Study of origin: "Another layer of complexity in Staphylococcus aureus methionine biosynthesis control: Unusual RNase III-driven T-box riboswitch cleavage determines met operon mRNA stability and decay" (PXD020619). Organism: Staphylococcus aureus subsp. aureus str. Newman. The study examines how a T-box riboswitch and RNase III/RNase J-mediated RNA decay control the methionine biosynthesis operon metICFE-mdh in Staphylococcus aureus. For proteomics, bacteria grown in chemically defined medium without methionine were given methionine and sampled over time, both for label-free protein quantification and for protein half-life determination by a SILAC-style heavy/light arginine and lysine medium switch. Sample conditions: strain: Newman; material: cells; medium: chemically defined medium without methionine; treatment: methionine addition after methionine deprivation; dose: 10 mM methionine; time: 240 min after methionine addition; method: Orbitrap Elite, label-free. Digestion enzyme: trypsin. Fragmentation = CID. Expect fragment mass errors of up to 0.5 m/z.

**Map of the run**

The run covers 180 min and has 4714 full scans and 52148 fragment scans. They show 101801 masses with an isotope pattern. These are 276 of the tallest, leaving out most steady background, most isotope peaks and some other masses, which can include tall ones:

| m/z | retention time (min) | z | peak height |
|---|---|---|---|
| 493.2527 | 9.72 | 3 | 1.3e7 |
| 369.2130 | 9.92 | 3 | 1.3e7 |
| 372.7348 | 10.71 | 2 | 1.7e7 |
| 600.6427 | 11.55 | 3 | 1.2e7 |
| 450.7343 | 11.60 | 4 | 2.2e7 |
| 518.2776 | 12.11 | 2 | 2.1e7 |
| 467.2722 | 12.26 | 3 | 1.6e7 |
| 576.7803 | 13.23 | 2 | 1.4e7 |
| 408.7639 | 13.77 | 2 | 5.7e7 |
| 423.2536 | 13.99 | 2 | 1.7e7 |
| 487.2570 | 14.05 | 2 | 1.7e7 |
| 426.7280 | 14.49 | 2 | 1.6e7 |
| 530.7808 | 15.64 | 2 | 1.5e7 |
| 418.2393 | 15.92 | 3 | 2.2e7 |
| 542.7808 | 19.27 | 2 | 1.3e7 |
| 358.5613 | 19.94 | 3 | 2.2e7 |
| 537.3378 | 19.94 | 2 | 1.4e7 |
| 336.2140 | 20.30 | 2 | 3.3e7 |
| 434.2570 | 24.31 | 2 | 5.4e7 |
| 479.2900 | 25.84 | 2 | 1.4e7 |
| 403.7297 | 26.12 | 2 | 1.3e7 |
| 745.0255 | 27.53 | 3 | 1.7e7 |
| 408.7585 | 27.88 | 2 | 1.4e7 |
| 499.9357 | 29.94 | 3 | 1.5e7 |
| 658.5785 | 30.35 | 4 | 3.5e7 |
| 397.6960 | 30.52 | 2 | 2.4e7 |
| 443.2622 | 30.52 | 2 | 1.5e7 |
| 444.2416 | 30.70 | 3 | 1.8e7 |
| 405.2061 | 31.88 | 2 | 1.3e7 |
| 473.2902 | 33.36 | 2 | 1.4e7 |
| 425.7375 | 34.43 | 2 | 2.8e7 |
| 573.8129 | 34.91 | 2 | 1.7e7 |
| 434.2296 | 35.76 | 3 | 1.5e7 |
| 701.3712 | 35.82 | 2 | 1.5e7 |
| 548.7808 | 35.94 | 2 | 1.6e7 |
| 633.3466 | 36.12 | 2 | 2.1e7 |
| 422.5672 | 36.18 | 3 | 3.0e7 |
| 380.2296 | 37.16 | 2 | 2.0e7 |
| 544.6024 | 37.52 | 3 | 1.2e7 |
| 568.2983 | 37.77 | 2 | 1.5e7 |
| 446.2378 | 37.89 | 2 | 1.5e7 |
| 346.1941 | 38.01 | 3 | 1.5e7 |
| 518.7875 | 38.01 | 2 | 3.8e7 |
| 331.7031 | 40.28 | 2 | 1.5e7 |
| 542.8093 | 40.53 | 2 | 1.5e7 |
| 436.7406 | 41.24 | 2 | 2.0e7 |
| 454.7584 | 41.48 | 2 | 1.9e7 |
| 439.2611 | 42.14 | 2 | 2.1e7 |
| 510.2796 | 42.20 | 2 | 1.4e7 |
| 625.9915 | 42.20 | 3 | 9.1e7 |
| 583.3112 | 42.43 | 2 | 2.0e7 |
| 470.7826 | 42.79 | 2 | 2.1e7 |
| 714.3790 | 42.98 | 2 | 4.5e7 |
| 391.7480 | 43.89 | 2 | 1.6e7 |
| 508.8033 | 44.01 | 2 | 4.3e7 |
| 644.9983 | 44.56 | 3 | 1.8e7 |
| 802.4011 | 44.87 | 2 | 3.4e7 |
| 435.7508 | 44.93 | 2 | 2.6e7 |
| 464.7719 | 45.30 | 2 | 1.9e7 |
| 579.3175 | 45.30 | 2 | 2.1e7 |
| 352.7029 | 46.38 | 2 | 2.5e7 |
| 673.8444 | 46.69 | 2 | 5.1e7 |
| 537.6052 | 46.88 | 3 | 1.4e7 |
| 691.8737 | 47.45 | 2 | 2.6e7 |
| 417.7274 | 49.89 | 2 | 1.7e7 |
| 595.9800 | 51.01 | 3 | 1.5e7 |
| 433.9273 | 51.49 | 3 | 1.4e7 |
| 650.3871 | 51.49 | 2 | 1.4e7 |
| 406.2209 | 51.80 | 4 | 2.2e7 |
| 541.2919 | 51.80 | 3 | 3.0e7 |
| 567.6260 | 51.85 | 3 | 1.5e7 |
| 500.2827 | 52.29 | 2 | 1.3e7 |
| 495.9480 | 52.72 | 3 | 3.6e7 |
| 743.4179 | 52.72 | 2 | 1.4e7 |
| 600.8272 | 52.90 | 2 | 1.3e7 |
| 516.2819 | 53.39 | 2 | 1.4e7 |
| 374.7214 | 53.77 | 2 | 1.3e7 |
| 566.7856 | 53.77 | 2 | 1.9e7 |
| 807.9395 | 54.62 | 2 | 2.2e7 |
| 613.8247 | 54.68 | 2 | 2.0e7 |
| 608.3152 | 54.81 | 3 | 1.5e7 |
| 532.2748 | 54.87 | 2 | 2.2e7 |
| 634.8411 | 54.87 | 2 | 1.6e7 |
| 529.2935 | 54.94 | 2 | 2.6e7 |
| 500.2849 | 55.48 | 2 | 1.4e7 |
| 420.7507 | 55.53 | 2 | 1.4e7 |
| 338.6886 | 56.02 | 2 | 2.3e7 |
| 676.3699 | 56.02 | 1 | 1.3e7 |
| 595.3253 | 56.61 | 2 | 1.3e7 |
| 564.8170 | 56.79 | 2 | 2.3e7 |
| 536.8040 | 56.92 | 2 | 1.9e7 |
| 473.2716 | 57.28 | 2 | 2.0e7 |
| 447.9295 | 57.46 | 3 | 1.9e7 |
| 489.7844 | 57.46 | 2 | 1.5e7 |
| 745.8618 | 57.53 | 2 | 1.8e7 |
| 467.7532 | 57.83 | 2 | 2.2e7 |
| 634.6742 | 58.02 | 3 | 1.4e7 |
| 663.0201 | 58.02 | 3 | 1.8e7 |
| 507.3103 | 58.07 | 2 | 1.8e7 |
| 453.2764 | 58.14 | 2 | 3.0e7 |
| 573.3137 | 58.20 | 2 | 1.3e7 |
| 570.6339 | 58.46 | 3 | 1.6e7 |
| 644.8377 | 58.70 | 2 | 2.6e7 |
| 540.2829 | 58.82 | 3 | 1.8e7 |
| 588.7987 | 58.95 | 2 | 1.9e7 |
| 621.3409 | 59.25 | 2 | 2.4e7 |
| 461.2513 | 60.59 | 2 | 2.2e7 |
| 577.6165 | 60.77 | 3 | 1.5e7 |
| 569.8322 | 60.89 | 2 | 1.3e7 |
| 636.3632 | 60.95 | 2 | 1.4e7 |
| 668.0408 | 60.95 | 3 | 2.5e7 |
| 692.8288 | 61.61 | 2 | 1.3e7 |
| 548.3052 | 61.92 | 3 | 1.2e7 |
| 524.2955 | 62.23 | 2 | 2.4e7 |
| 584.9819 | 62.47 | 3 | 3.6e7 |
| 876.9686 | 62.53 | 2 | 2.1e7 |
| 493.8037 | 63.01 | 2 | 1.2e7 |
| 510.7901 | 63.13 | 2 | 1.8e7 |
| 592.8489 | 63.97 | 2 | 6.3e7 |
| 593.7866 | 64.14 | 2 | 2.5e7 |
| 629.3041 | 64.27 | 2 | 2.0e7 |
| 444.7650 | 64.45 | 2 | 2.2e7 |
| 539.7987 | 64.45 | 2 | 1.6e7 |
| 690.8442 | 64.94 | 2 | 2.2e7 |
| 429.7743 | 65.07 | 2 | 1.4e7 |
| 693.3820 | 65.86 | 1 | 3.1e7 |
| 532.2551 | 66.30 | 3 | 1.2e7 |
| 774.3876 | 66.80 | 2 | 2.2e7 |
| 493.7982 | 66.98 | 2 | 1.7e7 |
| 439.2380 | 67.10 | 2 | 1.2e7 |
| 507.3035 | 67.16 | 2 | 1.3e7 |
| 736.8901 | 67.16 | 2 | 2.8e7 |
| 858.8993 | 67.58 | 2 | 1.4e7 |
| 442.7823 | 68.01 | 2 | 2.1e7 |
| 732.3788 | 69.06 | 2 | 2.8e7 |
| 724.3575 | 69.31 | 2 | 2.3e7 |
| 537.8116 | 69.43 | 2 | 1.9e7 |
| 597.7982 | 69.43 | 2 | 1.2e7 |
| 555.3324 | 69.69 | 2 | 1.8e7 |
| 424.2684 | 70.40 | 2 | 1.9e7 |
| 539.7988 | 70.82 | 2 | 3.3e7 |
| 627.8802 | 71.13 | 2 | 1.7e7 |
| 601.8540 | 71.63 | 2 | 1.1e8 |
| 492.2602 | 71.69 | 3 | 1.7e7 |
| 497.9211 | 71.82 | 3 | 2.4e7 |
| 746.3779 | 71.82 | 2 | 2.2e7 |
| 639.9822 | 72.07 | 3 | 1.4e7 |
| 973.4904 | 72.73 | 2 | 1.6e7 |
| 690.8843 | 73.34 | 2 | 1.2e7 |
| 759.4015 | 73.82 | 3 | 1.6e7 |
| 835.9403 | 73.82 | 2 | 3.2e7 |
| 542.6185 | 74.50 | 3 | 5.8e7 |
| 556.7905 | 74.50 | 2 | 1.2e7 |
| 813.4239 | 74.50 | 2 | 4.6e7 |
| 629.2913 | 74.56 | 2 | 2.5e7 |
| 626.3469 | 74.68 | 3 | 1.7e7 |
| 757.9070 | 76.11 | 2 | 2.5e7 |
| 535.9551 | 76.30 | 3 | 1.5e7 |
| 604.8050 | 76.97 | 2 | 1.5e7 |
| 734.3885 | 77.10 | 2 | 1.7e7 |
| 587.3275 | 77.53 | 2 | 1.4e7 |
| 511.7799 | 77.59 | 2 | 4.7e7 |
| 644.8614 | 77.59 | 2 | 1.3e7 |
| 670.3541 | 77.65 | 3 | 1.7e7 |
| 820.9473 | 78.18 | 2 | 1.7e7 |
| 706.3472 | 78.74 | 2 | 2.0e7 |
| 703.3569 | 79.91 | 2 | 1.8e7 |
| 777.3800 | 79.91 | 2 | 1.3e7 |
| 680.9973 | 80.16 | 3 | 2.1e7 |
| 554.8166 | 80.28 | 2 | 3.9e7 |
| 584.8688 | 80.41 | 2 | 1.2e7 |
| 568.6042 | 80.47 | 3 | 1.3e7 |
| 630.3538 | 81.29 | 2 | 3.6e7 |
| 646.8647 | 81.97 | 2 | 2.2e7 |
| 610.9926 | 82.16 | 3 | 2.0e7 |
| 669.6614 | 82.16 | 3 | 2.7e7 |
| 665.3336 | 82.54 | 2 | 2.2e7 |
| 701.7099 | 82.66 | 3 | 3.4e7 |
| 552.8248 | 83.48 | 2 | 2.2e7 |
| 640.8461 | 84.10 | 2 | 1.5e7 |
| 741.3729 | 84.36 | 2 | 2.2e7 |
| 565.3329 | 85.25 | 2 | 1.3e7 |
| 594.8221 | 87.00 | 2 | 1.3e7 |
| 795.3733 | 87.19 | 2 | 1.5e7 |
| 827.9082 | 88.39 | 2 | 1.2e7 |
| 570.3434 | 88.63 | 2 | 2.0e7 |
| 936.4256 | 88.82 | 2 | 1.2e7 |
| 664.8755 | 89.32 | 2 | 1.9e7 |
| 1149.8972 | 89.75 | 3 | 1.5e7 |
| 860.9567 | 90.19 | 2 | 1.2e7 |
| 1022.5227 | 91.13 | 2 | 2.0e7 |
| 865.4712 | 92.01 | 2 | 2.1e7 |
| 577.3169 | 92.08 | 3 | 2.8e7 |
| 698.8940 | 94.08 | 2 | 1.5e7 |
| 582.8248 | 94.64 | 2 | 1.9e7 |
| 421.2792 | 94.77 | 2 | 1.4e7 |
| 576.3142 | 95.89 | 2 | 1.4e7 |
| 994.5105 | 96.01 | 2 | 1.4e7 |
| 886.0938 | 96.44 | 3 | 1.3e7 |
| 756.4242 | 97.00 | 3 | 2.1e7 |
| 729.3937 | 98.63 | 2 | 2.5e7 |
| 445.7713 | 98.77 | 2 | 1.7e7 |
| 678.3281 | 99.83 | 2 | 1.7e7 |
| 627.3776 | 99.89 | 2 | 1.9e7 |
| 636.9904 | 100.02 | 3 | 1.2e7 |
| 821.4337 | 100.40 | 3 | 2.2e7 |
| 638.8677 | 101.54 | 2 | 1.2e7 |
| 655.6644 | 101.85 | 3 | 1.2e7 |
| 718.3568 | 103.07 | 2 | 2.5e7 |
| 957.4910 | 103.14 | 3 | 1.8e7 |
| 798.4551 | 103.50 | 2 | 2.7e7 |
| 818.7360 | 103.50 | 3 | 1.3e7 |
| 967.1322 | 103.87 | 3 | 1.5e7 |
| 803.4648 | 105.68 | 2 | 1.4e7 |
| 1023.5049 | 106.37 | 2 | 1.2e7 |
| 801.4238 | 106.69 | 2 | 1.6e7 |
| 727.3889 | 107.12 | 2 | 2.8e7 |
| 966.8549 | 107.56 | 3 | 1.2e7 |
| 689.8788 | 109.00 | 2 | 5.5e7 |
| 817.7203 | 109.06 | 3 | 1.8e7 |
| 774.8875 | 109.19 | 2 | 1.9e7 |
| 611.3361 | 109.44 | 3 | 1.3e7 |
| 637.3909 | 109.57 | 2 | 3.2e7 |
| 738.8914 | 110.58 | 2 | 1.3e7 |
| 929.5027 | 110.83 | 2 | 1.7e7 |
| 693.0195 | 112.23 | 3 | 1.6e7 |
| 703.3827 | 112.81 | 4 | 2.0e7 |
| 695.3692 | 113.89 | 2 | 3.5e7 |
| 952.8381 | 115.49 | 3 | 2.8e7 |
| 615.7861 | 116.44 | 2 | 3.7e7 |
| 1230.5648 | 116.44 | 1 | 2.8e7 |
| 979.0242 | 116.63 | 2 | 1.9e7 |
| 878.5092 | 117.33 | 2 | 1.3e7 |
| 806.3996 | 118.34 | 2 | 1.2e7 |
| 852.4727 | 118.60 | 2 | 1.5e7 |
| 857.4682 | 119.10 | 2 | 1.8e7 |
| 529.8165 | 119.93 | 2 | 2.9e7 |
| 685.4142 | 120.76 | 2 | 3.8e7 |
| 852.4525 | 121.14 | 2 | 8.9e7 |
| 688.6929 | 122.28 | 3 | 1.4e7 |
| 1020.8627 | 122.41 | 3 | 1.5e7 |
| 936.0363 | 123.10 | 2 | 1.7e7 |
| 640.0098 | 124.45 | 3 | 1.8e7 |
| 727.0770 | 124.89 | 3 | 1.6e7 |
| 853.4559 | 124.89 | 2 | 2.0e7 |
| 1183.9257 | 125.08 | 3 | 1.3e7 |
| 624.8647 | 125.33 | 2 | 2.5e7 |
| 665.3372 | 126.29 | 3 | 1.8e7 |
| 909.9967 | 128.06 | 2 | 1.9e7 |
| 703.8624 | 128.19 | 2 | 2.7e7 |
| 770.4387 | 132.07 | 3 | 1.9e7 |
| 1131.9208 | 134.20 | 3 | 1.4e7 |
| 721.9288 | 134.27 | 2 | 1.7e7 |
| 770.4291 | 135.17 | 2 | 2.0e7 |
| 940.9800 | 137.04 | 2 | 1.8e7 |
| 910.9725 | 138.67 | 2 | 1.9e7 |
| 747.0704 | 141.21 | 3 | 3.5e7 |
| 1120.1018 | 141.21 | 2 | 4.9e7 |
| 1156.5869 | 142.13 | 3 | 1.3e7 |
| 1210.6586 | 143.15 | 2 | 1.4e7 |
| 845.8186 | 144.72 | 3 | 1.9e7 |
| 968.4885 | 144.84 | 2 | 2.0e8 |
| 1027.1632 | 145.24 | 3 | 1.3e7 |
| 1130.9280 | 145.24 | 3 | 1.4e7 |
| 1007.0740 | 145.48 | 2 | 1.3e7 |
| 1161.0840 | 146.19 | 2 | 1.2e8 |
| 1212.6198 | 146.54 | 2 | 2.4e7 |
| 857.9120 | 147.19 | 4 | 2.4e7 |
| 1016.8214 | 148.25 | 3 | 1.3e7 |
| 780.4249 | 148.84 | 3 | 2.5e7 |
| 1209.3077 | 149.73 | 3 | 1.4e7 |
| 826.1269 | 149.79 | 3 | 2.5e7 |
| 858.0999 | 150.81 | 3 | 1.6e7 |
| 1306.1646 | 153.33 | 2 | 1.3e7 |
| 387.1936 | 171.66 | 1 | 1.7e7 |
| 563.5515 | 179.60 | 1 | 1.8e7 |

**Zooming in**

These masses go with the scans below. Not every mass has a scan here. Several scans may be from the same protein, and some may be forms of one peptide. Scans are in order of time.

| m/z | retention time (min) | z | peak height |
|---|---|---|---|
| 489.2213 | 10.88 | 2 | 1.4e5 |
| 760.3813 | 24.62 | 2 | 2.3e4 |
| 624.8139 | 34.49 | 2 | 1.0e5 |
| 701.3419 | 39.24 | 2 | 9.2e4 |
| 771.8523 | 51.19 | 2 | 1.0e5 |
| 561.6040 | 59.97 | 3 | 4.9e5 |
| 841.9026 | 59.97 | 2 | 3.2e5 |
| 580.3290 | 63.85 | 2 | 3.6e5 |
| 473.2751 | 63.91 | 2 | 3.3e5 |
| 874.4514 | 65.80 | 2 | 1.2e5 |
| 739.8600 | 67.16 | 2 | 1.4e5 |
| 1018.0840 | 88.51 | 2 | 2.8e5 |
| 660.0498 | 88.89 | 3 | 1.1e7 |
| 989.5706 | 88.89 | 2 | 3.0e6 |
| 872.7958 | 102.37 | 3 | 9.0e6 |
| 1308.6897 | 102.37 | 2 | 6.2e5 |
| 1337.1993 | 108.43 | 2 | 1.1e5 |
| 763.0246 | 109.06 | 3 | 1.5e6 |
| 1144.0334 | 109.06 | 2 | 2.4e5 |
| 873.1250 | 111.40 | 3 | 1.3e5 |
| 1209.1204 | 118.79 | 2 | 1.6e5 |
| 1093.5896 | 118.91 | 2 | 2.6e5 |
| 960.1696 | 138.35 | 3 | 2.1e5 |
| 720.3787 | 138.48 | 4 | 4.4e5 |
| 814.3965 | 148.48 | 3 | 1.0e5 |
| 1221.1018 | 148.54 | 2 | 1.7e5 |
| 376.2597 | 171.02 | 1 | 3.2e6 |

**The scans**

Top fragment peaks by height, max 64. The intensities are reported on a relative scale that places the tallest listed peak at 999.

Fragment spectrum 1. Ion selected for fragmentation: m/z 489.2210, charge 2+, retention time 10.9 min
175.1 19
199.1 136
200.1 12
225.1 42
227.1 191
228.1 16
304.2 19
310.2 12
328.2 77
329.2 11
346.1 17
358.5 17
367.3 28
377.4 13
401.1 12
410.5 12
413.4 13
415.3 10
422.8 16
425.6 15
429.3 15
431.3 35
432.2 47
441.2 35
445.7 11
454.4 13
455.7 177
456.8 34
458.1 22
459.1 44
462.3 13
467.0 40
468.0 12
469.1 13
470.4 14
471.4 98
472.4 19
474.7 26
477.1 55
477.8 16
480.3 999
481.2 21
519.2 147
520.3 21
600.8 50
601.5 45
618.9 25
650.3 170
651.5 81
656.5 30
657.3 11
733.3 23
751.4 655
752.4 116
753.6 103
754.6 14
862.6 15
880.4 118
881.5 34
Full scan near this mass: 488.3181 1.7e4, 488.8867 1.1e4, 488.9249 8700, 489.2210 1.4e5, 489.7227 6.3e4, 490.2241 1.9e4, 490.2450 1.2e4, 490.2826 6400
Peak assignments: {"y3": 432.2, "y4": 519.2, "y5": 650.3, "y6": 751.4, "y7": 880.4, "b2": 227.1, "b3": 328.2, "b4": 459.1, "y6-H2O": 733.3, "y6-H2O++": 367.3, "b4-H2O": 441.2, "a2": 199.1, "a4": 431.3, "precursor-H2O++": 480.3, "y4 iso1": 520.3, "y5 iso1": 651.5, "y6 iso1": 752.4, "y7 iso1": 881.5}
Peptide candidates:
1) PETMSQER | firm, 99%
Source protein: Cysteine synthase (cysK, P63870)

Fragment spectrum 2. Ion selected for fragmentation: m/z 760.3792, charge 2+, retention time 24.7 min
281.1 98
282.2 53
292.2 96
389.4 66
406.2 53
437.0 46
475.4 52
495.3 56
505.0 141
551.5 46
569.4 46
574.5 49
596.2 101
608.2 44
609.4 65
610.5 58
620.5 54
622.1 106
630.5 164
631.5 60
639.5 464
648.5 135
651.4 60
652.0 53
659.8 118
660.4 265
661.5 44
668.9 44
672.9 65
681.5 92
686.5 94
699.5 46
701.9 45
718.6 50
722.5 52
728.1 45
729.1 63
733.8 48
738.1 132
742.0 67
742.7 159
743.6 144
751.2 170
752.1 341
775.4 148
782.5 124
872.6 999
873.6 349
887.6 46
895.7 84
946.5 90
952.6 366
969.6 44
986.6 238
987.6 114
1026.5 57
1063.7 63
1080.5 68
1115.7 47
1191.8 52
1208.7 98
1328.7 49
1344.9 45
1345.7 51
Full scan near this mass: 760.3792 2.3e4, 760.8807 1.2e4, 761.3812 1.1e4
Peak assignments: {"y3": 475.4, "y4": 574.5, "y6": 718.6, "y7": 775.4, "y8": 872.6, "y8++": 437.0, "y9": 986.6, "y11++": 639.5, "b3": 406.2, "b5": 648.5, "b9": 946.5, "b12": 1345.7, "y9-NH3": 969.6, "b12-NH3": 1328.7, "a5": 620.5, "b5-H2O or y11-H2O++": 630.5, "y8 iso1": 873.6, "y9 iso1": 987.6}
Peptide candidates:
1) LEYQNPGGSVK[Carbamidomethyl]DR | tentative, 55%
2) LEYQNPGGSVKD[Carbamidomethyl]R | speculative, 20%
The fragments leave the site open.
Source protein: Cysteine synthase (cysK, P63870), if the peptide is right

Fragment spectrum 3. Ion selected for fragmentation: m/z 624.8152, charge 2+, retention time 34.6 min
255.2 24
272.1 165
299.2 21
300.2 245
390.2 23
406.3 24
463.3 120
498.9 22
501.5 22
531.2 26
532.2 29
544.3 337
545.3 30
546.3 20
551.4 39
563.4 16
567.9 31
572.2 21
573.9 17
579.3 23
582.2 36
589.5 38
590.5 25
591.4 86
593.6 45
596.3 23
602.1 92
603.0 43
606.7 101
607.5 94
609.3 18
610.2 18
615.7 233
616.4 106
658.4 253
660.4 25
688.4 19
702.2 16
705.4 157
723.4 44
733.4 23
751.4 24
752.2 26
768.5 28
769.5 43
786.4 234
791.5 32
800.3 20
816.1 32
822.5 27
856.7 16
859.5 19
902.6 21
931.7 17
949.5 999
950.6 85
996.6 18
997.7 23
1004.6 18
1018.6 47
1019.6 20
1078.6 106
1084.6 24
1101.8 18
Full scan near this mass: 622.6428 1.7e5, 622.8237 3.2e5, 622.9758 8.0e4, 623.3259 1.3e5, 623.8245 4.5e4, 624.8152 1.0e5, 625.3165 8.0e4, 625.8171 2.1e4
Peak assignments: {"y4": 390.2, "y6": 544.3, "y7": 658.4, "y8": 786.4, "y9": 949.5, "y10": 1078.6, "b2": 300.2, "b3": 463.3, "b4": 591.4, "b5": 705.4, "b7": 859.5, "y8-H2O": 768.5, "y8-NH3": 769.5, "b10-H2O": 1084.6, "a2": 272.1, "precursor-H2O++": 615.7, "y6 iso1": 545.3, "y9 iso1": 950.6}
Peptide candidates:
1) [Carbamidomethyl]-LEYQNPGGSVK | fair, 65%
2) LE[Carbamidomethyl]YQNPGGSVK | speculative, 5%
The fragments leave the site open.
Source protein: Cysteine synthase (cysK, P63870), if the peptide is right

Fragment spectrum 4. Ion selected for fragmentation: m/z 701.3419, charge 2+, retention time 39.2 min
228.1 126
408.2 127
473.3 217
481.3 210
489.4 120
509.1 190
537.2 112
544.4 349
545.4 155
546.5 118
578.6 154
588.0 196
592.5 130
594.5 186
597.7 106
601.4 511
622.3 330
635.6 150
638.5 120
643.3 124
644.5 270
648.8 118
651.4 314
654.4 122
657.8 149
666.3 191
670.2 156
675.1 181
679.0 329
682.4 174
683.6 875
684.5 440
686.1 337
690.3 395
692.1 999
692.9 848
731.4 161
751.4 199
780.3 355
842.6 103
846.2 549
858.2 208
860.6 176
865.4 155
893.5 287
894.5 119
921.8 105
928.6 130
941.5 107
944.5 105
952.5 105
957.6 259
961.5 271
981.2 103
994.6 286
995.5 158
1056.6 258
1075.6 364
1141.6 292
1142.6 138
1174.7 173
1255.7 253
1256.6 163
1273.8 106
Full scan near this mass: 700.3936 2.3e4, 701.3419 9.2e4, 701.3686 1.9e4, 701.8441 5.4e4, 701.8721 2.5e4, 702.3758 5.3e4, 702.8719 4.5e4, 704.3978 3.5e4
Peak assignments: -
Peptide candidates: unidentified

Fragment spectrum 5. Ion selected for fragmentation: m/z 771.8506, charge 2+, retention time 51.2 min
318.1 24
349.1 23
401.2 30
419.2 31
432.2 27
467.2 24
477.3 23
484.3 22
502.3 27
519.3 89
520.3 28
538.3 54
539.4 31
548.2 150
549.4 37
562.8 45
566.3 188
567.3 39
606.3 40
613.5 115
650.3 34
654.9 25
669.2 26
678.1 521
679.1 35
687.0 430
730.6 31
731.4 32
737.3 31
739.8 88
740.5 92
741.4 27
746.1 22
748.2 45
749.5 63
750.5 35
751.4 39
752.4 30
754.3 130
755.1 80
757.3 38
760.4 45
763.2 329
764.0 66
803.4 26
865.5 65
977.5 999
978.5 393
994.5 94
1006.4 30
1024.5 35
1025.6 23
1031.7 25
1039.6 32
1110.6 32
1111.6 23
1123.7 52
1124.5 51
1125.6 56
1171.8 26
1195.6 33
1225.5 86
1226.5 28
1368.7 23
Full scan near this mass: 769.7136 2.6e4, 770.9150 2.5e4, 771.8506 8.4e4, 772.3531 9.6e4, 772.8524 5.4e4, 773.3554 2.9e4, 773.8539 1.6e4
Compared with scan 1, the neutral mass is about 565.26 Da heavier. The peaks in common include that scan's y3, y4, y5 and y6. Shifted by that mass: that scan's b4 to 1024.5 (b9 here).
Peak assignments: {"y3": 432.2, "y4": 519.3, "y5": 650.3, "y6": 751.4, "y8": 977.5, "y9++": 562.8, "y10": 1225.5, "y10++": 613.5, "y11++": 687.0, "b3": 318.1, "b4": 419.2, "b5": 566.3, "b9": 1024.5, "b12": 1368.7, "y4-NH3": 502.3, "y11-H2O++": 678.1, "b4-H2O": 401.2, "b5-H2O": 548.2, "b9-H2O": 1006.4, "a5": 538.3, "precursor-H2O++": 763.2, "y4 iso1": 520.3, "b5-H2O iso1": 549.4, "b5 iso1": 567.3, "y8 iso1": 978.5, "b9 iso1": 1025.6, "y10 iso1": 1226.5}
Peptide candidates:
1) AVFTM[Oxidation]PETMSQER | firm, 99%
Source protein: Cysteine synthase (cysK, P63870)

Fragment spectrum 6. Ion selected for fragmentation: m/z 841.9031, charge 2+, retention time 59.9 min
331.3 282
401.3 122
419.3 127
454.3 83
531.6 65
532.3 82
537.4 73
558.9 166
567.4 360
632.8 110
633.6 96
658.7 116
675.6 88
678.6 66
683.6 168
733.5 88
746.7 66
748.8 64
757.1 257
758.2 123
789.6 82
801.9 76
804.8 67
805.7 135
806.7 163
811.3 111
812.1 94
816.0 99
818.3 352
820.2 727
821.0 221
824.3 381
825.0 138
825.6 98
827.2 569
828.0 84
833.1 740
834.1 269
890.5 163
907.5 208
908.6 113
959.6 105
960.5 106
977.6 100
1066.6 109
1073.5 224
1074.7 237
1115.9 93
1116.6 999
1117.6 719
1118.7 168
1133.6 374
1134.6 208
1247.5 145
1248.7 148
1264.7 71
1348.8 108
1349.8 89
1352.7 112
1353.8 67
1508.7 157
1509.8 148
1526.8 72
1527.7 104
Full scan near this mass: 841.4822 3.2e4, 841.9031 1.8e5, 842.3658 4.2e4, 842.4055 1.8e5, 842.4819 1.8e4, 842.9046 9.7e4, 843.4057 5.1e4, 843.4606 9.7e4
Compared with scan 5, the neutral mass is about 140.11 Da heavier. The peaks in common include that scan's b4. Shifted by that mass, divided by the ion's charge: scan 5's b12 to 1508.7 (b13 here), y9++ to 632.8 (y10++ here), y10++ to 683.6 (y11++ here), y11++ to 757.1 (y12++ here).
Peak assignments: {"y2": 331.3, "y5": 675.6, "y7": 907.5, "y7++": 454.3, "y9": 1133.6, "y9++": 567.4, "y10": 1264.7, "y10++": 632.8, "y11++": 683.6, "y12++": 757.1, "y13++": 806.7, "b4": 419.3, "b12": 1352.7, "b13": 1508.7, "y7-NH3": 890.5, "y9-NH3": 1116.6, "b4-H2O": 401.3, "b5-H2O": 532.3, "precursor-H2O++": 833.1, "y7 iso1": 908.6, "y9-NH3 iso1": 1117.6, "y9 iso1": 1134.6, "b12 iso1": 1353.8, "b13 iso1": 1509.8}
Peptide candidates:
1) AVFTMPETMSQERR | firm, 99%
Source protein: Cysteine synthase (cysK, P63870)

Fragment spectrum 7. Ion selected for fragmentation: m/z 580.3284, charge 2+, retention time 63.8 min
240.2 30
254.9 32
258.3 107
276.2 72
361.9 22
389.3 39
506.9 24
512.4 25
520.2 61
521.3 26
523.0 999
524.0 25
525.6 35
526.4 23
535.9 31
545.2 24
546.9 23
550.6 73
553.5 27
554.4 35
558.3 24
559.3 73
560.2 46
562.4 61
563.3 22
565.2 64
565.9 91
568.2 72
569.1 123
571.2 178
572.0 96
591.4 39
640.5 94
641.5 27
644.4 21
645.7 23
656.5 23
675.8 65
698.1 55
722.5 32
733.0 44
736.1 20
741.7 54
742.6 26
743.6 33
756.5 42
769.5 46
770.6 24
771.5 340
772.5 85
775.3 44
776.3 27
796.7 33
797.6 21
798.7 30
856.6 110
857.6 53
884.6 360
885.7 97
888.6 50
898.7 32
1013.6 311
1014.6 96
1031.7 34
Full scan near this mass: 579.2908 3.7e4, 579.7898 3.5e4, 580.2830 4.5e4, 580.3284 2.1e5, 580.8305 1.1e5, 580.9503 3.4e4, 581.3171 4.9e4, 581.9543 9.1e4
Peak assignments: {"y2": 276.2, "y3": 389.3, "y4": 520.2, "y5": 591.4, "y8": 888.6, "y9++": 523.0, "b6": 640.5, "b7": 771.5, "b8": 884.6, "b9": 1013.6, "y2-H2O": 258.3, "a8": 856.6, "precursor-H2O++": 571.2, "y4 iso1": 521.3, "b6 iso1": 641.5, "b7 iso1": 772.5, "b8 iso1": 885.7, "b9 iso1": 1014.6}
Peptide candidates:
1) DRIALAMIEK | firm, 99%
Source protein: Cysteine synthase (cysK, P63870)

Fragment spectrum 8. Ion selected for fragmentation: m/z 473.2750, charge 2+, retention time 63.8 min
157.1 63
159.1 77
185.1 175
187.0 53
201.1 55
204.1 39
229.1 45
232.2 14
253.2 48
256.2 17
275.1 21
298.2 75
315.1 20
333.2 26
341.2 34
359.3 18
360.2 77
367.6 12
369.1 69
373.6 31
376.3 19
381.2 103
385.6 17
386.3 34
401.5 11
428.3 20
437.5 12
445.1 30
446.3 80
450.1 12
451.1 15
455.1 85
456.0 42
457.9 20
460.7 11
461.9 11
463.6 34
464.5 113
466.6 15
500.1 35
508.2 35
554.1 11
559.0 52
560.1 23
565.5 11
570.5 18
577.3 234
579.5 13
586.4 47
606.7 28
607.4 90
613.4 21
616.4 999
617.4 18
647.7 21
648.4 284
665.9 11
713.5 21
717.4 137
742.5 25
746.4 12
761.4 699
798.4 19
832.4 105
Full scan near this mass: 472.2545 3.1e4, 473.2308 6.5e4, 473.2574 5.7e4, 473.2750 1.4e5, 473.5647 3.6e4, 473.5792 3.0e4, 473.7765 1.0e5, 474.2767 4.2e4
Peak assignments: -
Peptide candidates: no peptide assigned

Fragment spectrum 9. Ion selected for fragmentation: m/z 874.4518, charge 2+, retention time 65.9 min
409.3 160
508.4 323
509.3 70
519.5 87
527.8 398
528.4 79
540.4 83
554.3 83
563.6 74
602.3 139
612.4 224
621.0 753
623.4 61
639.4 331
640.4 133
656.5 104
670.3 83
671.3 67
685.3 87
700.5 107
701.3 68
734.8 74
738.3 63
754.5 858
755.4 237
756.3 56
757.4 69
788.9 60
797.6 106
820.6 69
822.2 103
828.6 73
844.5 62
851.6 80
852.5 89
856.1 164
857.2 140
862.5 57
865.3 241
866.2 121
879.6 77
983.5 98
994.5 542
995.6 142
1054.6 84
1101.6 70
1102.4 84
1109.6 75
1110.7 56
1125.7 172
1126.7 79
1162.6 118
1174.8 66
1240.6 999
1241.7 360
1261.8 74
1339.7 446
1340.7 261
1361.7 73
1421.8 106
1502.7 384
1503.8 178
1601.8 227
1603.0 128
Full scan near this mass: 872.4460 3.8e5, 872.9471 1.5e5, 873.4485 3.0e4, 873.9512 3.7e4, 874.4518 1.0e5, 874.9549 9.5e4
Peak assignments: {"y3": 409.3, "y4": 508.4, "y5": 623.4, "y8": 879.6, "y9": 994.5, "y10": 1109.6, "y13": 1421.8, "b4": 540.4, "b5": 639.4, "b6": 754.5, "b8": 983.5, "b9": 1054.6, "b9++": 527.8, "b10": 1125.7, "b11": 1240.6, "b11++": 621.0, "b12": 1339.7, "b12++": 670.3, "b13": 1502.7, "b14": 1601.8, "y8-NH3": 862.5, "b7-NH3": 852.5, "y4 iso1": 509.3, "b5 iso1": 640.4, "b6 iso1": 755.4, "y9 iso1": 995.6, "y10 iso1": 1110.7, "b10 iso1": 1126.7, "b11 iso1": 1241.7, "b12 iso1": 1340.7, "b13 iso1": 1503.8, "b14 iso1": 1603.0}
Peptide candidates:
1) [Carbamidomethyl]-LRNVVDDNAADVYVK | fair, 65%
Source protein: Cysteine synthase (cysK, P63870), if the peptide is right

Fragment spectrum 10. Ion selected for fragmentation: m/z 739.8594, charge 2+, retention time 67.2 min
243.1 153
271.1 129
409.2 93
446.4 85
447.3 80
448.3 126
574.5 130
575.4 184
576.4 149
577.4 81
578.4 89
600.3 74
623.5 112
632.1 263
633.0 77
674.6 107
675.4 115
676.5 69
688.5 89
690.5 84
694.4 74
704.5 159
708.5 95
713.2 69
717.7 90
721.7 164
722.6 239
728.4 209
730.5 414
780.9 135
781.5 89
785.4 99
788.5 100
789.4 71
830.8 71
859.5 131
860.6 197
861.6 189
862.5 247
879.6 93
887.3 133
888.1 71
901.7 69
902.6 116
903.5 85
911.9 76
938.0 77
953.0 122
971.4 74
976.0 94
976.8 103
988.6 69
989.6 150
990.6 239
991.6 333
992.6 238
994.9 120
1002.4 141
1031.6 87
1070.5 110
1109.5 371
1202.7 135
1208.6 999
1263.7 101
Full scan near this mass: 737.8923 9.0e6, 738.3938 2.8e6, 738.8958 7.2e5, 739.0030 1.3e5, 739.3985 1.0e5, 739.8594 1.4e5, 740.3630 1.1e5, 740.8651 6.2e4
Peak assignments: {"y3": 409.2, "y5": 623.5, "y6": 694.4, "y8": 879.6, "y10": 1109.5, "y11": 1208.6, "b2": 271.1, "b5": 600.3, "b7": 785.4, "b9": 971.4, "b10": 1070.5, "a2": 243.1, "precursor-H2O++": 730.5}
Peptide candidates:
1) [Carbamidomethyl]-NVVDDNAADVYVK | fair, 70%
Source protein: Cysteine synthase (cysK, P63870), if the peptide is right

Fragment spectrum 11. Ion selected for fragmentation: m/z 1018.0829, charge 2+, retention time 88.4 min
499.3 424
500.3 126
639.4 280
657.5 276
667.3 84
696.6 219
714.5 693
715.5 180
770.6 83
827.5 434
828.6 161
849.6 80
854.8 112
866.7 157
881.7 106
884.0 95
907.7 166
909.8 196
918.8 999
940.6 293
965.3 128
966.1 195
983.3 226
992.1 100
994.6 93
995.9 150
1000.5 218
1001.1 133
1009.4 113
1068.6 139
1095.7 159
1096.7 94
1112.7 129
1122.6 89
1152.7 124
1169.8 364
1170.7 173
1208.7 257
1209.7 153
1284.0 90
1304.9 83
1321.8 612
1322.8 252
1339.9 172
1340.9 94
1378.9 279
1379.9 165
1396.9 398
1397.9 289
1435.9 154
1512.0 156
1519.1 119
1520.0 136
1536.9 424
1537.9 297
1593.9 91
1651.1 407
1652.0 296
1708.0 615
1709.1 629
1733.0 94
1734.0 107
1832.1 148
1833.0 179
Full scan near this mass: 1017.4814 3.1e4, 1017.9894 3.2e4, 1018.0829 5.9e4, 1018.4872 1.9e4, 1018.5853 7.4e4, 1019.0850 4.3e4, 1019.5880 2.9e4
Peak assignments: -
Peptide candidates: no reliable match

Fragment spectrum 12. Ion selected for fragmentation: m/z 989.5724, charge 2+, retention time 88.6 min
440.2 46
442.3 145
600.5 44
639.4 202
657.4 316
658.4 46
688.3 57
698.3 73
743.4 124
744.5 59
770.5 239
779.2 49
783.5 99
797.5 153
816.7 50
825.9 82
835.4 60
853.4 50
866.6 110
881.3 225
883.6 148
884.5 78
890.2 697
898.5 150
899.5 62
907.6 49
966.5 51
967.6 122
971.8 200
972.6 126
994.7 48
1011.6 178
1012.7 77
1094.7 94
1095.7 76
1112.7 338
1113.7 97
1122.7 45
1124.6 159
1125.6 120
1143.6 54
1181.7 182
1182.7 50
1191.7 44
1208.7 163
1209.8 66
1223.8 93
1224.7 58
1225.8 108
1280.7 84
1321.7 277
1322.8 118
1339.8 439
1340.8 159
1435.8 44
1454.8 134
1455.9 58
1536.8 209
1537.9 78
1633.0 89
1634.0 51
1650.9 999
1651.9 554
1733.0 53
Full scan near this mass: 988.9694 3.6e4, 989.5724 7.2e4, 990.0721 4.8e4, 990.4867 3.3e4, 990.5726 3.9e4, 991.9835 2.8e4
Peak assignments: {"y4": 442.3, "y6": 600.5, "y7": 657.4, "y8": 770.5, "y9": 883.6, "y10": 1011.6, "y11": 1112.7, "y12": 1225.8, "y13": 1339.8, "y14": 1454.8, "y16": 1650.9, "y16++": 825.9, "y17++": 890.2, "b6": 639.4, "b9": 967.6, "b11": 1208.7, "b12": 1321.7, "b14": 1435.8, "b15": 1536.8, "b17": 1733.0, "y10-NH3": 994.7, "y11-H2O": 1094.7, "y16-H2O": 1633.0, "b11-NH3": 1191.7, "b8 or y9-NH3": 866.6, "y7 iso1": 658.4, "y9 iso1": 884.5, "y10 iso1": 1012.7, "y11 iso1": 1113.7, "b11 iso1": 1209.8, "y13 iso1": 1340.8, "y14 iso1": 1455.9, "b15 iso1": 1537.9, "y16 iso1": 1651.9}
Peptide candidates:
1) AQKPVDNITQIIGGTPVVK | firm, 99%
Source protein: Cysteine synthase (cysK, P63870)

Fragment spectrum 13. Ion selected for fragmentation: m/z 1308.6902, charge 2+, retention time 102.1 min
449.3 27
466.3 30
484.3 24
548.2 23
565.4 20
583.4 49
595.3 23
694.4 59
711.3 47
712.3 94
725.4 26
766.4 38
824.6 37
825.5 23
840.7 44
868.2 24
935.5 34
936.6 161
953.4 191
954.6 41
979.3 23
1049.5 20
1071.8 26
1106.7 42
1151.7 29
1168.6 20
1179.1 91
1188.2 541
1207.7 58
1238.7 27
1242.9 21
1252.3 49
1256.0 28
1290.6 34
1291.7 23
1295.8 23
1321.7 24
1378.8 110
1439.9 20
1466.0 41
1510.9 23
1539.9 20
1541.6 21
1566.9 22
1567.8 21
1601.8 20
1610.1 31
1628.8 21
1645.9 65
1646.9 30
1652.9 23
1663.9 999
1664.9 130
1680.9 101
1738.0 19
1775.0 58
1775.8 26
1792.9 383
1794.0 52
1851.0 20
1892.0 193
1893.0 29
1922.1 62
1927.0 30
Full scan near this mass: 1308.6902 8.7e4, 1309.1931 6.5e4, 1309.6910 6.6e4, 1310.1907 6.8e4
Peak assignments: {"y4": 449.3, "y5": 548.2, "y7": 766.4, "y10": 1049.5, "y11": 1106.7, "y12": 1207.7, "y13": 1321.7, "y14": 1378.8, "y16": 1566.9, "y17": 1663.9, "y18": 1792.9, "y19": 1892.0, "y24++": 1188.2, "y25++": 1252.3, "b7": 725.4, "b8": 824.6, "b9": 953.4, "b11": 1151.7, "b12": 1238.7, "b13": 1295.8, "b15": 1510.9, "b16": 1567.8, "b17": 1680.9, "b18": 1738.0, "b19": 1851.0, "b20": 1922.1, "y17-H2O": 1645.9, "y18-H2O": 1775.0, "y24-H2O++": 1179.1, "b6-NH3": 595.3, "b9-H2O": 935.5, "a16": 1539.9, "y9 or b9-NH3": 936.6, "b8 iso1": 825.5, "b9 iso1": 954.6, "y17 iso1": 1664.9, "y18-H2O iso1": 1775.8, "y18 iso1": 1794.0, "y19 iso1": 1893.0}
Peptide candidates:
1) IKPGDTIVEPTSGNTGIGLAFVC[Carbamidomethyl]AAK | firm, 99%
Source protein: Cysteine synthase (cysK, P63870)

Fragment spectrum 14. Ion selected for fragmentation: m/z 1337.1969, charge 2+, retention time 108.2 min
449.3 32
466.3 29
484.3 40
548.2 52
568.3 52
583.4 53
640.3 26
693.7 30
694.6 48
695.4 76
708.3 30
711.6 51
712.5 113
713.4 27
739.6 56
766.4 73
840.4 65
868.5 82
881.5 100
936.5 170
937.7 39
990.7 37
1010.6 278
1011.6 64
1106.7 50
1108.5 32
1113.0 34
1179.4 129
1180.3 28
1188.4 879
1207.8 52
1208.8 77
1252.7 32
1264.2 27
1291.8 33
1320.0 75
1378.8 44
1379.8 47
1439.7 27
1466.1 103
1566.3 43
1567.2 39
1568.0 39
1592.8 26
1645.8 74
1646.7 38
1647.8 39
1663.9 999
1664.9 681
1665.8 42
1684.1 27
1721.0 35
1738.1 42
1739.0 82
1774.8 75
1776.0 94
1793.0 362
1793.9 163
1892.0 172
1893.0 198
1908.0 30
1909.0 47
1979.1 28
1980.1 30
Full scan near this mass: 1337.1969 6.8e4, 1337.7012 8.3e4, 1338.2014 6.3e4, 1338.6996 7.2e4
Peak assignments: {"y4": 449.3, "y6": 695.4, "y7": 766.4, "y9": 936.5, "y11": 1106.7, "y12": 1207.8, "y14": 1378.8, "y17": 1663.9, "y18": 1793.0, "y19": 1892.0, "y24++": 1188.4, "b5": 568.3, "b8": 881.5, "b9": 1010.6, "b11": 1208.8, "b17": 1738.1, "b19": 1908.0, "b20": 1979.1, "b25++": 1264.2, "y18-H2O": 1774.8, "y18-NH3": 1776.0, "y24-H2O++": 1179.4, "b17-NH3": 1721.0, "y9 iso1": 937.7, "b9 iso1": 1011.6, "y14 iso1": 1379.8, "y17 iso1": 1664.9, "y18 iso1": 1793.9, "y19 iso1": 1893.0, "b20 iso1": 1980.1}
Peptide candidates:
1) [Carbamidomethyl]-IKPGDTIVEPTSGNTGIGLAFVC[Carbamidomethyl]AAK | speculative, 35%
2) IK[Carbamidomethyl]PGDTIVEPTSGNTGIGLAFVC[Carbamidomethyl]AAK | speculative, 30%
The fragments leave the site open.
Source protein: Cysteine synthase (cysK, P63870), if the peptide is right

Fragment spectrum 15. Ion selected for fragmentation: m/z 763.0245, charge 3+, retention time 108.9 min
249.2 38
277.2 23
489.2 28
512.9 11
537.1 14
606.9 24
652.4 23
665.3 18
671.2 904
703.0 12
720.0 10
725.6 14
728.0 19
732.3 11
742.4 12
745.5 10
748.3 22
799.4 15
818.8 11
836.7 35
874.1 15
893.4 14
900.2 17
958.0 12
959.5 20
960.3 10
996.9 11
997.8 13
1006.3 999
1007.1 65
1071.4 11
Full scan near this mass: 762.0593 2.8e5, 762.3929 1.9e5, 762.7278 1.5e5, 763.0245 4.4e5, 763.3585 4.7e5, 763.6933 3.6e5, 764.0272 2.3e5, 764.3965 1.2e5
Peak assignments: {"y4": 489.2, "y5": 652.4, "y7": 959.5, "y13++": 836.7, "y16++": 1006.3, "y16+++": 671.2, "b2": 277.2, "a2": 249.2, "y7 iso1": 960.3}
Peptide candidates:
1) LYPELPHSDYIC[Carbamidomethyl]FYPMNK | good, 90%
Source protein: Coproheme decarboxylase (chdC, A6QEP0)

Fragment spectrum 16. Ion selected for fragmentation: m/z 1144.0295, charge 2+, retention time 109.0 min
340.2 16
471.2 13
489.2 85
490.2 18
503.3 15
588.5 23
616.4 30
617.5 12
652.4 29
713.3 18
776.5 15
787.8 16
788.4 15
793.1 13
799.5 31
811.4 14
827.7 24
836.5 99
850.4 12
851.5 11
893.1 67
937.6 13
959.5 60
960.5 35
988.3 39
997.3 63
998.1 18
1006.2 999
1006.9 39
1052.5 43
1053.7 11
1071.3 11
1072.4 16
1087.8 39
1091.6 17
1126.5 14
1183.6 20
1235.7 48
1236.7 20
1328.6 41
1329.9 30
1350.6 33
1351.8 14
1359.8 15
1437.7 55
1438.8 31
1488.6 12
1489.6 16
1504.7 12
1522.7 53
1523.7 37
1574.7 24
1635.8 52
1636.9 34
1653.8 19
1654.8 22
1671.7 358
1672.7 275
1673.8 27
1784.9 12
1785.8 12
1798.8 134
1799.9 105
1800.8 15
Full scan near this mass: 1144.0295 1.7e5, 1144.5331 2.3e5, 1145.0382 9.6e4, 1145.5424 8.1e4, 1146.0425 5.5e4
Same neutral mass as scan 15, in a different charge state and at about the same time. Recurring here: scan 15's y4, y5, y7, y13++ and y16++.
Peak assignments: {"y4": 489.2, "y5": 652.4, "y6": 799.5, "y7": 959.5, "y9": 1235.7, "y10": 1350.6, "y11": 1437.7, "y12": 1574.7, "y13": 1671.7, "y13++": 836.5, "y14++": 893.1, "y16++": 1006.2, "y17++": 1087.8, "b5": 616.4, "b9": 1052.5, "b11": 1328.6, "b13": 1635.8, "b14": 1798.8, "y13-NH3": 1654.8, "a5": 588.5, "y4 iso1": 490.2, "b5 iso1": 617.5, "y7 iso1": 960.5, "y9 iso1": 1236.7, "y10 iso1": 1351.8, "y11 iso1": 1438.8, "b13 iso1": 1636.9, "y13 iso1": 1672.7, "b14 iso1": 1799.9}
Peptide candidates:
1) LYPELPHSDYIC[Carbamidomethyl]FYPMNK | firm, 99%
Source protein: Coproheme decarboxylase (chdC, A6QEP0)

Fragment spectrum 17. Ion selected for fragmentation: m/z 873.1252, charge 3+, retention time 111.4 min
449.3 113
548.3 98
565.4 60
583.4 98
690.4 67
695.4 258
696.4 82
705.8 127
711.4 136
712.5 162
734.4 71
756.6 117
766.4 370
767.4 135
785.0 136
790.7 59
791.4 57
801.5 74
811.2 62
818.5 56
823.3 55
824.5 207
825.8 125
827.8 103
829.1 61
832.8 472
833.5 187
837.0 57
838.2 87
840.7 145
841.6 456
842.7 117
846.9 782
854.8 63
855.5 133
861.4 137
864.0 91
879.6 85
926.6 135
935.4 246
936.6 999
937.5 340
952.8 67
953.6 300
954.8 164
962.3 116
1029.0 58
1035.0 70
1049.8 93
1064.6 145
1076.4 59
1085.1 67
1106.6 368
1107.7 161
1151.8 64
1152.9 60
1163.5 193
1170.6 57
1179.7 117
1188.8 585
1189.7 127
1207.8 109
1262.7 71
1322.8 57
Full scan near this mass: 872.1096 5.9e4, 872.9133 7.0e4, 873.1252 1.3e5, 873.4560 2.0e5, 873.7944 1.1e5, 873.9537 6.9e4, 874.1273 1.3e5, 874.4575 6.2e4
Compared with scan 13, the neutral mass is about 0.99 Da heavier. The peaks in common include that scan's b8, b9, y4, y5, y7, y11 and y12.
Peak assignments: {"y4": 449.3, "y5": 548.3, "y6": 695.4, "y7": 766.4, "y8": 879.6, "y9": 936.6, "y11": 1106.6, "y12": 1207.8, "y13": 1322.8, "y14++": 690.4, "y24++": 1188.8, "b8": 824.5, "b9": 953.6, "b14++": 705.8, "b15++": 756.6, "b16++": 785.0, "b17++": 841.6, "b19++": 926.6, "b20++": 962.3, "b22++": 1085.1, "y24-H2O++": 1179.7, "b9-H2O": 935.4, "y17++ or b17-H2O++": 832.8, "y6 iso1": 696.4, "y7 iso1": 767.4, "y9 iso1": 937.5, "b9 iso1": 954.8, "y11 iso1": 1107.7}
Peptide candidates:
1) IKPGDTIVEPTSGN[Deamidated]TGIGLAFVC[Carbamidomethyl]AAK | good, 95%
Source protein: Cysteine synthase (cysK, P63870)

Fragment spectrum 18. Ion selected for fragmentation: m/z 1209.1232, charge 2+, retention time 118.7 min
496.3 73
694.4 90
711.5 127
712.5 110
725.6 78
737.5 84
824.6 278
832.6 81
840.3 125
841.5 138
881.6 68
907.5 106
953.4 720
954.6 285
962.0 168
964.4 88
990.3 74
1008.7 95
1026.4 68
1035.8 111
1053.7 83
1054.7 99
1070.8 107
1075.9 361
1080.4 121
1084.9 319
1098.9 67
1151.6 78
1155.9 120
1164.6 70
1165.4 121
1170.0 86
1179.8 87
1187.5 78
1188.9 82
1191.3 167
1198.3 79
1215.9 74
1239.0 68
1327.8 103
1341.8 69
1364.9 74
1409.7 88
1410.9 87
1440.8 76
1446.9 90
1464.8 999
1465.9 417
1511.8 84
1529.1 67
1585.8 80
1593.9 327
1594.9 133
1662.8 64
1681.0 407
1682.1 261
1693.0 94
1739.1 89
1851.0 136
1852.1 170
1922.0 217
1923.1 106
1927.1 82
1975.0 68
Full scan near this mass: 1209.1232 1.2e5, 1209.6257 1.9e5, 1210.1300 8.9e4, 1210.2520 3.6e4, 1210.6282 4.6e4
Against scan 13, this peptide measures about 199.13 Da lighter. Recurring here: scan 13's b7, b8, b9, b11, b17, b19 and b20. Shifted by that mass: scan 13's y11 to 907.5 (y9 here), y12 to 1008.7 (y10 here), y14 to 1179.8 (y12 here), y17 to 1464.8 (y15 here), y18 to 1593.9 (y16 here).
Peak assignments: {"y4": 496.3, "y7": 737.5, "y9": 907.5, "y10": 1008.7, "y12": 1179.8, "y15": 1464.8, "y16": 1593.9, "y17": 1693.0, "b7": 725.6, "b8": 824.6, "b9": 953.4, "b11": 1151.6, "b14": 1409.7, "b17": 1681.0, "b19": 1851.0, "b20": 1922.0, "b22++": 1084.9, "b23++": 1164.6, "y8-H2O": 832.6, "b17-H2O": 1662.8, "b22-H2O++": 1075.9, "b9 iso1": 954.6, "b14 iso1": 1410.9, "y15 iso1": 1465.9, "y16 iso1": 1594.9, "b17 iso1": 1682.1, "b19 iso1": 1852.1, "b20 iso1": 1923.1}
Peptide candidates:
1) IKPGDTIVEPTSGNTGIGLAFVC[Carbamidomethyl]A | firm, 99%
Source protein: Cysteine synthase (cysK, P63870)

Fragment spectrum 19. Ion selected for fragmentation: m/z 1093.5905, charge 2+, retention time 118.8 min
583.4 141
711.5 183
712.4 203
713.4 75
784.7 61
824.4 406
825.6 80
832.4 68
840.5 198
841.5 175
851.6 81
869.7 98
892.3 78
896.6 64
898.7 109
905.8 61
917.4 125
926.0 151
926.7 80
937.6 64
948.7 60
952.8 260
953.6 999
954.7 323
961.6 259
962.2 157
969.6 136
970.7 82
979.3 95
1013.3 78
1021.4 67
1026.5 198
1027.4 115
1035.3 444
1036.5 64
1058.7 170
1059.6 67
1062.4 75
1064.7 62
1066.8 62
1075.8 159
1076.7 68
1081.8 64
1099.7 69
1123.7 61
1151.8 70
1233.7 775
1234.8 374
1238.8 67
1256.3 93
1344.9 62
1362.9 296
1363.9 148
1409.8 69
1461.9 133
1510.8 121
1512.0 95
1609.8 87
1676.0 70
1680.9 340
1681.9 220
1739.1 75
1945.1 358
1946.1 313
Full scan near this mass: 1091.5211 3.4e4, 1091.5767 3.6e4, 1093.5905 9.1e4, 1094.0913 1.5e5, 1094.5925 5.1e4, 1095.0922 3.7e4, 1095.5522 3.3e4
Relative to scan 18, this peptide measures about 231.07 Da lighter. The peaks in common include that scan's b8, b9, b11, b14 and b17. Shifted by that mass: scan 18's y12 to 948.7 (y10 here), y15 to 1233.7 (y13 here), y16 to 1362.9 (y14 here), y17 to 1461.9 (y15 here).
Peak assignments: {"y10": 948.7, "y13": 1233.7, "y14": 1362.9, "y15": 1461.9, "y17": 1676.0, "y20": 1945.1, "b8": 824.4, "b9": 953.6, "b11": 1151.8, "b12": 1238.8, "b14": 1409.8, "b15": 1510.8, "b17": 1680.9, "b18++": 869.7, "b19++": 926.0, "b20++": 961.6, "b21++": 1035.3, "a11": 1123.7, "b8 iso1": 825.6, "b9 iso1": 954.7, "y13 iso1": 1234.8, "y14 iso1": 1363.9, "b17 iso1": 1681.9, "y20 iso1": 1946.1}
Peptide candidates:
1) IKPGDTIVEPTSGNTGIGLAFV | firm, 99%
Source protein: Cysteine synthase (cysK, P63870)

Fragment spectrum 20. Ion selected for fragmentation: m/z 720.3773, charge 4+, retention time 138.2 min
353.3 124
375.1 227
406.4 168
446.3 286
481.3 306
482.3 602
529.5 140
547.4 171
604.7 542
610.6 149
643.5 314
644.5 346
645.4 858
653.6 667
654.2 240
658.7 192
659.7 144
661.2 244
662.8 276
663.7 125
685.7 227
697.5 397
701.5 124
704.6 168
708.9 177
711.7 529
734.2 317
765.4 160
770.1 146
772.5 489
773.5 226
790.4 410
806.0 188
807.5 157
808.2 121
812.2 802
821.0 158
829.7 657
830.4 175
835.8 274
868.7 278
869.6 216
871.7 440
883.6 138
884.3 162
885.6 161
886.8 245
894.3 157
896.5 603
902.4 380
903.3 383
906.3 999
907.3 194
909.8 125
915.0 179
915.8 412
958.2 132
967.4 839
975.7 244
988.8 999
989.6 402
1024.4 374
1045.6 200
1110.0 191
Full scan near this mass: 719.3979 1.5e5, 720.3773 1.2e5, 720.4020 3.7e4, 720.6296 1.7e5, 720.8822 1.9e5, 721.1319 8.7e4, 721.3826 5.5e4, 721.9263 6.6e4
Peak assignments: {"y3": 375.1, "y4": 446.3, "y5": 547.4, "y6": 661.2, "y7": 790.4, "y8": 903.3, "b9": 1024.4, "b13++": 734.2, "b14++": 807.5, "b16++": 915.0, "b17++": 988.8, "b19++": 1110.0, "b24+++": 902.4, "y15++ or b15++": 871.7}
Peptide candidates:
1) IVPKDERDALVTEFQSFLENTATVR | tentative, 50%
2) LVPKDERDALVTEFQSFLENTATVR | tentative, 50%
I/L variants: identical fragment masses.
Source protein: Coproheme decarboxylase (chdC, A6QEP0)

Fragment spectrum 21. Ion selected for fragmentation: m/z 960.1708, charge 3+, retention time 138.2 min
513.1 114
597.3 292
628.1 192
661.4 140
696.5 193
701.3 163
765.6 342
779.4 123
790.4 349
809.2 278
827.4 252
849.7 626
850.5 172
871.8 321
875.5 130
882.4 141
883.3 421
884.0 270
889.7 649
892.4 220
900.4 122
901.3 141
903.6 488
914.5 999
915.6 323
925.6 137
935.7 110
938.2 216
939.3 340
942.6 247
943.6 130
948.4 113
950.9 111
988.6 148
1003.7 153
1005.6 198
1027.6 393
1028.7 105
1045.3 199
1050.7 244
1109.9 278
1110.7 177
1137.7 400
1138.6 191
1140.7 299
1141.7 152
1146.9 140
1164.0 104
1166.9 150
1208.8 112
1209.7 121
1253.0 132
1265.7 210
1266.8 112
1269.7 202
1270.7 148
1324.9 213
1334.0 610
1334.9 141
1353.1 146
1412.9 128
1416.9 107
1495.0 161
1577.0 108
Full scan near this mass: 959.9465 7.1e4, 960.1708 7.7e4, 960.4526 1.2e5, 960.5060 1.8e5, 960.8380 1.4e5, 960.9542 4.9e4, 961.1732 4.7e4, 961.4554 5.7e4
Peak assignments: {"y6": 661.4, "y7": 790.4, "y8": 903.6, "y9": 1050.7, "y11": 1265.7, "y12": 1412.9, "y20++": 1164.0, "y23++": 1334.0, "y23+++": 889.7, "b9++": 513.1, "b17++": 988.6, "b18++": 1045.3, "b19++": 1109.9, "b20++": 1166.9, "b22++": 1253.0, "b24++": 1353.1, "y23-H2O++": 1324.9, "a8": 925.6, "y15++ or b15++": 871.8, "b10 or y10": 1137.7, "y11 iso1": 1266.8}
Peptide candidates:
1) IVPKDERDALVTEFQSFLENTATVR | tentative, 50%
2) LVPKDERDALVTEFQSFLENTATVR | tentative, 50%
I/L variants: identical fragment masses.
Source protein: Coproheme decarboxylase (chdC, A6QEP0)

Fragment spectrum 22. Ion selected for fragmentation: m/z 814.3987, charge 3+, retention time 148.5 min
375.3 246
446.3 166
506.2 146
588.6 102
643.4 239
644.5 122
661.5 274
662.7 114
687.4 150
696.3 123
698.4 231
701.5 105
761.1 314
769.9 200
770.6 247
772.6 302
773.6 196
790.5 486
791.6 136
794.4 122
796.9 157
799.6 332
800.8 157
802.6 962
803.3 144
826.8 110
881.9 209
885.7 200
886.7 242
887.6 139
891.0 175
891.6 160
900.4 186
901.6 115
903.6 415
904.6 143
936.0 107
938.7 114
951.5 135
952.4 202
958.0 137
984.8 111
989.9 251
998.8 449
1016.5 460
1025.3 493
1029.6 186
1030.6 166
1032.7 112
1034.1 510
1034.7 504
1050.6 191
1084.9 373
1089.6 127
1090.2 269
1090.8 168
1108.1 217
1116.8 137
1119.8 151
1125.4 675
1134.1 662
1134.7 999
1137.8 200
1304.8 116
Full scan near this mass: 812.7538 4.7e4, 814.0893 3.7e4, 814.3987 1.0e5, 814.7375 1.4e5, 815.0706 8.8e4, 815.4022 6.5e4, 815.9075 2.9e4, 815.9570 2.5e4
Peak assignments: {"y3": 375.3, "y4": 446.3, "y6": 661.5, "y7": 790.5, "y8": 903.6, "y9": 1050.6, "y10": 1137.8, "b7": 799.6, "b9": 1029.6, "b11": 1304.8, "b13++": 769.9, "b14++": 826.8, "b15++": 891.0, "b17++": 998.8, "b18++": 1034.1, "b19++": 1084.9, "b20++": 1134.1, "y6-H2O": 643.4, "b12-H2O++": 687.4, "b13-H2O++": 761.1, "b18-H2O++": 1025.3, "y6-H2O iso1": 644.5, "y7 iso1": 791.6, "y8 iso1": 904.6}
Peptide candidates:
1) DERDALVTEFQSFLENTATVR | good, 90%
Source protein: Coproheme decarboxylase (chdC, A6QEP0)

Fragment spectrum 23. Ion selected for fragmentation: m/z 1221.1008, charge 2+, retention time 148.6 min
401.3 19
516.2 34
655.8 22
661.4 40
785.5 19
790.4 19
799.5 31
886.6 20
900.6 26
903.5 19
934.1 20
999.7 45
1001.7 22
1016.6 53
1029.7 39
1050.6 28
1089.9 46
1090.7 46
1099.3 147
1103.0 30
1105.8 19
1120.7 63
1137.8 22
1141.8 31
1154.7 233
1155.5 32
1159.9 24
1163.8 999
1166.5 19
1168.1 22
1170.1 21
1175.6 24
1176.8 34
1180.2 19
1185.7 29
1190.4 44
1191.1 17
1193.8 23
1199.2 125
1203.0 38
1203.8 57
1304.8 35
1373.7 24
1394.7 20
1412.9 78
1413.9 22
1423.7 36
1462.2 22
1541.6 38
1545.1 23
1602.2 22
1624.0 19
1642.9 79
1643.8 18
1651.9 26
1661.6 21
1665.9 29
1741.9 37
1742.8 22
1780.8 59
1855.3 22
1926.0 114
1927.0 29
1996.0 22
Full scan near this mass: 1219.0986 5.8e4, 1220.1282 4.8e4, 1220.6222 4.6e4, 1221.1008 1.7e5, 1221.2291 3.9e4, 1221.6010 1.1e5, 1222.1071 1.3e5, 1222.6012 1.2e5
The same neutral mass as scan 22, in a different charge state and at about the same time. Shared peaks include scan 22's b7, b9, b11, y6, y7, y8, y9 and y10.
Peak assignments: {"y6": 661.4, "y7": 790.4, "y8": 903.5, "y9": 1050.6, "y10": 1137.8, "y12": 1412.9, "y14": 1642.9, "y15": 1741.9, "y17": 1926.0, "y19++": 1099.3, "y20++": 1163.8, "b3": 401.3, "b4": 516.2, "b7": 799.5, "b8": 900.6, "b9": 1029.7, "b10": 1176.8, "b11": 1304.8, "b14": 1651.9, "b15": 1780.8, "b17": 1996.0, "y10-NH3": 1120.7, "y12-H2O": 1394.7, "y20-H2O++": 1154.7, "b12-H2O": 1373.7, "a9": 1001.7, "y12 iso1": 1413.9, "y14 iso1": 1643.8, "y15 iso1": 1742.8, "y17 iso1": 1927.0}
Peptide candidates:
1) DERDALVTEFQSFLENTATVR | firm, 99%
Source protein: Coproheme decarboxylase (chdC, A6QEP0)

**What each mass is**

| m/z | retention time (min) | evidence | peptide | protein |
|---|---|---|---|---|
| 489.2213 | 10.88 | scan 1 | PETMSQER | cysK |
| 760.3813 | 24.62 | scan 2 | LEYQNPGGSVK[Carbamidomethyl]DR (uncertain) | cysK, if the peptide is right |
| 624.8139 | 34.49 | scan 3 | [Carbamidomethyl]-LEYQNPGGSVK (uncertain) | cysK, if the peptide is right |
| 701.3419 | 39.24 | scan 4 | not assigned | - |
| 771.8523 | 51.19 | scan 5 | AVFTM[Oxidation]PETMSQER | cysK |
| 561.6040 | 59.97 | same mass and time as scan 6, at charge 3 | AVFTMPETMSQERR | cysK |
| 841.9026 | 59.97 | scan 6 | AVFTMPETMSQERR | cysK |
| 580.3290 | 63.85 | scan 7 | DRIALAMIEK | cysK |
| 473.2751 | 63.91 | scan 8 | not assigned | - |
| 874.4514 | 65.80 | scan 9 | [Carbamidomethyl]-LRNVVDDNAADVYVK (uncertain) | cysK, if the peptide is right |
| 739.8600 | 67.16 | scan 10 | [Carbamidomethyl]-NVVDDNAADVYVK (uncertain) | cysK, if the peptide is right |
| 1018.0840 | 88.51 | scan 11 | not assigned | - |
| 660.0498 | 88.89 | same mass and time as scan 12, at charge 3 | AQKPVDNITQIIGGTPVVK | cysK |
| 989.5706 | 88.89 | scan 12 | AQKPVDNITQIIGGTPVVK | cysK |
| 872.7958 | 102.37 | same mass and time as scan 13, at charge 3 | IKPGDTIVEPTSGNTGIGLAFVC[Carbamidomethyl]AAK | cysK |
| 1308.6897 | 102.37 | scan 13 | IKPGDTIVEPTSGNTGIGLAFVC[Carbamidomethyl]AAK | cysK |
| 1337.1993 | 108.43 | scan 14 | [Carbamidomethyl]-IKPGDTIVEPTSGNTGIGLAFVC[Carbamidomethyl]AAK (only a guess) | cysK, if the peptide is right |
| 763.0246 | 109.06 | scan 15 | LYPELPHSDYIC[Carbamidomethyl]FYPMNK | chdC |
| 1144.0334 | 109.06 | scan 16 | LYPELPHSDYIC[Carbamidomethyl]FYPMNK | chdC |
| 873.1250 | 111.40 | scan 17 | IKPGDTIVEPTSGN[Deamidated]TGIGLAFVC[Carbamidomethyl]AAK | cysK |
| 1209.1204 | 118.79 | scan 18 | IKPGDTIVEPTSGNTGIGLAFVC[Carbamidomethyl]A | cysK |
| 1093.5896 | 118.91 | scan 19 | IKPGDTIVEPTSGNTGIGLAFV | cysK |
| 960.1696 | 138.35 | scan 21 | IVPKDERDALVTEFQSFLENTATVR (I or L uncertain) | chdC |
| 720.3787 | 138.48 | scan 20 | IVPKDERDALVTEFQSFLENTATVR (I or L uncertain) | chdC |
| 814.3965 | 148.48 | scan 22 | DERDALVTEFQSFLENTATVR | chdC |
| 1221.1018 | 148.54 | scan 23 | DERDALVTEFQSFLENTATVR | chdC |
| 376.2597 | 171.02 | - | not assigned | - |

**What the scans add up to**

- Scans 1, 5, 6, 7, 12, 13, 17, 18 and 19: 8 peptides of Cysteine synthase (cysK, P63870). These scans cover residues 2-20, 47-56, 63-88 and 92-105 of its 310 residues. Scans 2, 3, 9, 10 and 14 may belong here too.
- Scans 15, 16, 20, 21, 22 and 23: 3 peptides of Coproheme decarboxylase (chdC, A6QEP0). These scans cover residues 27-51 and 132-149 of its 250 residues.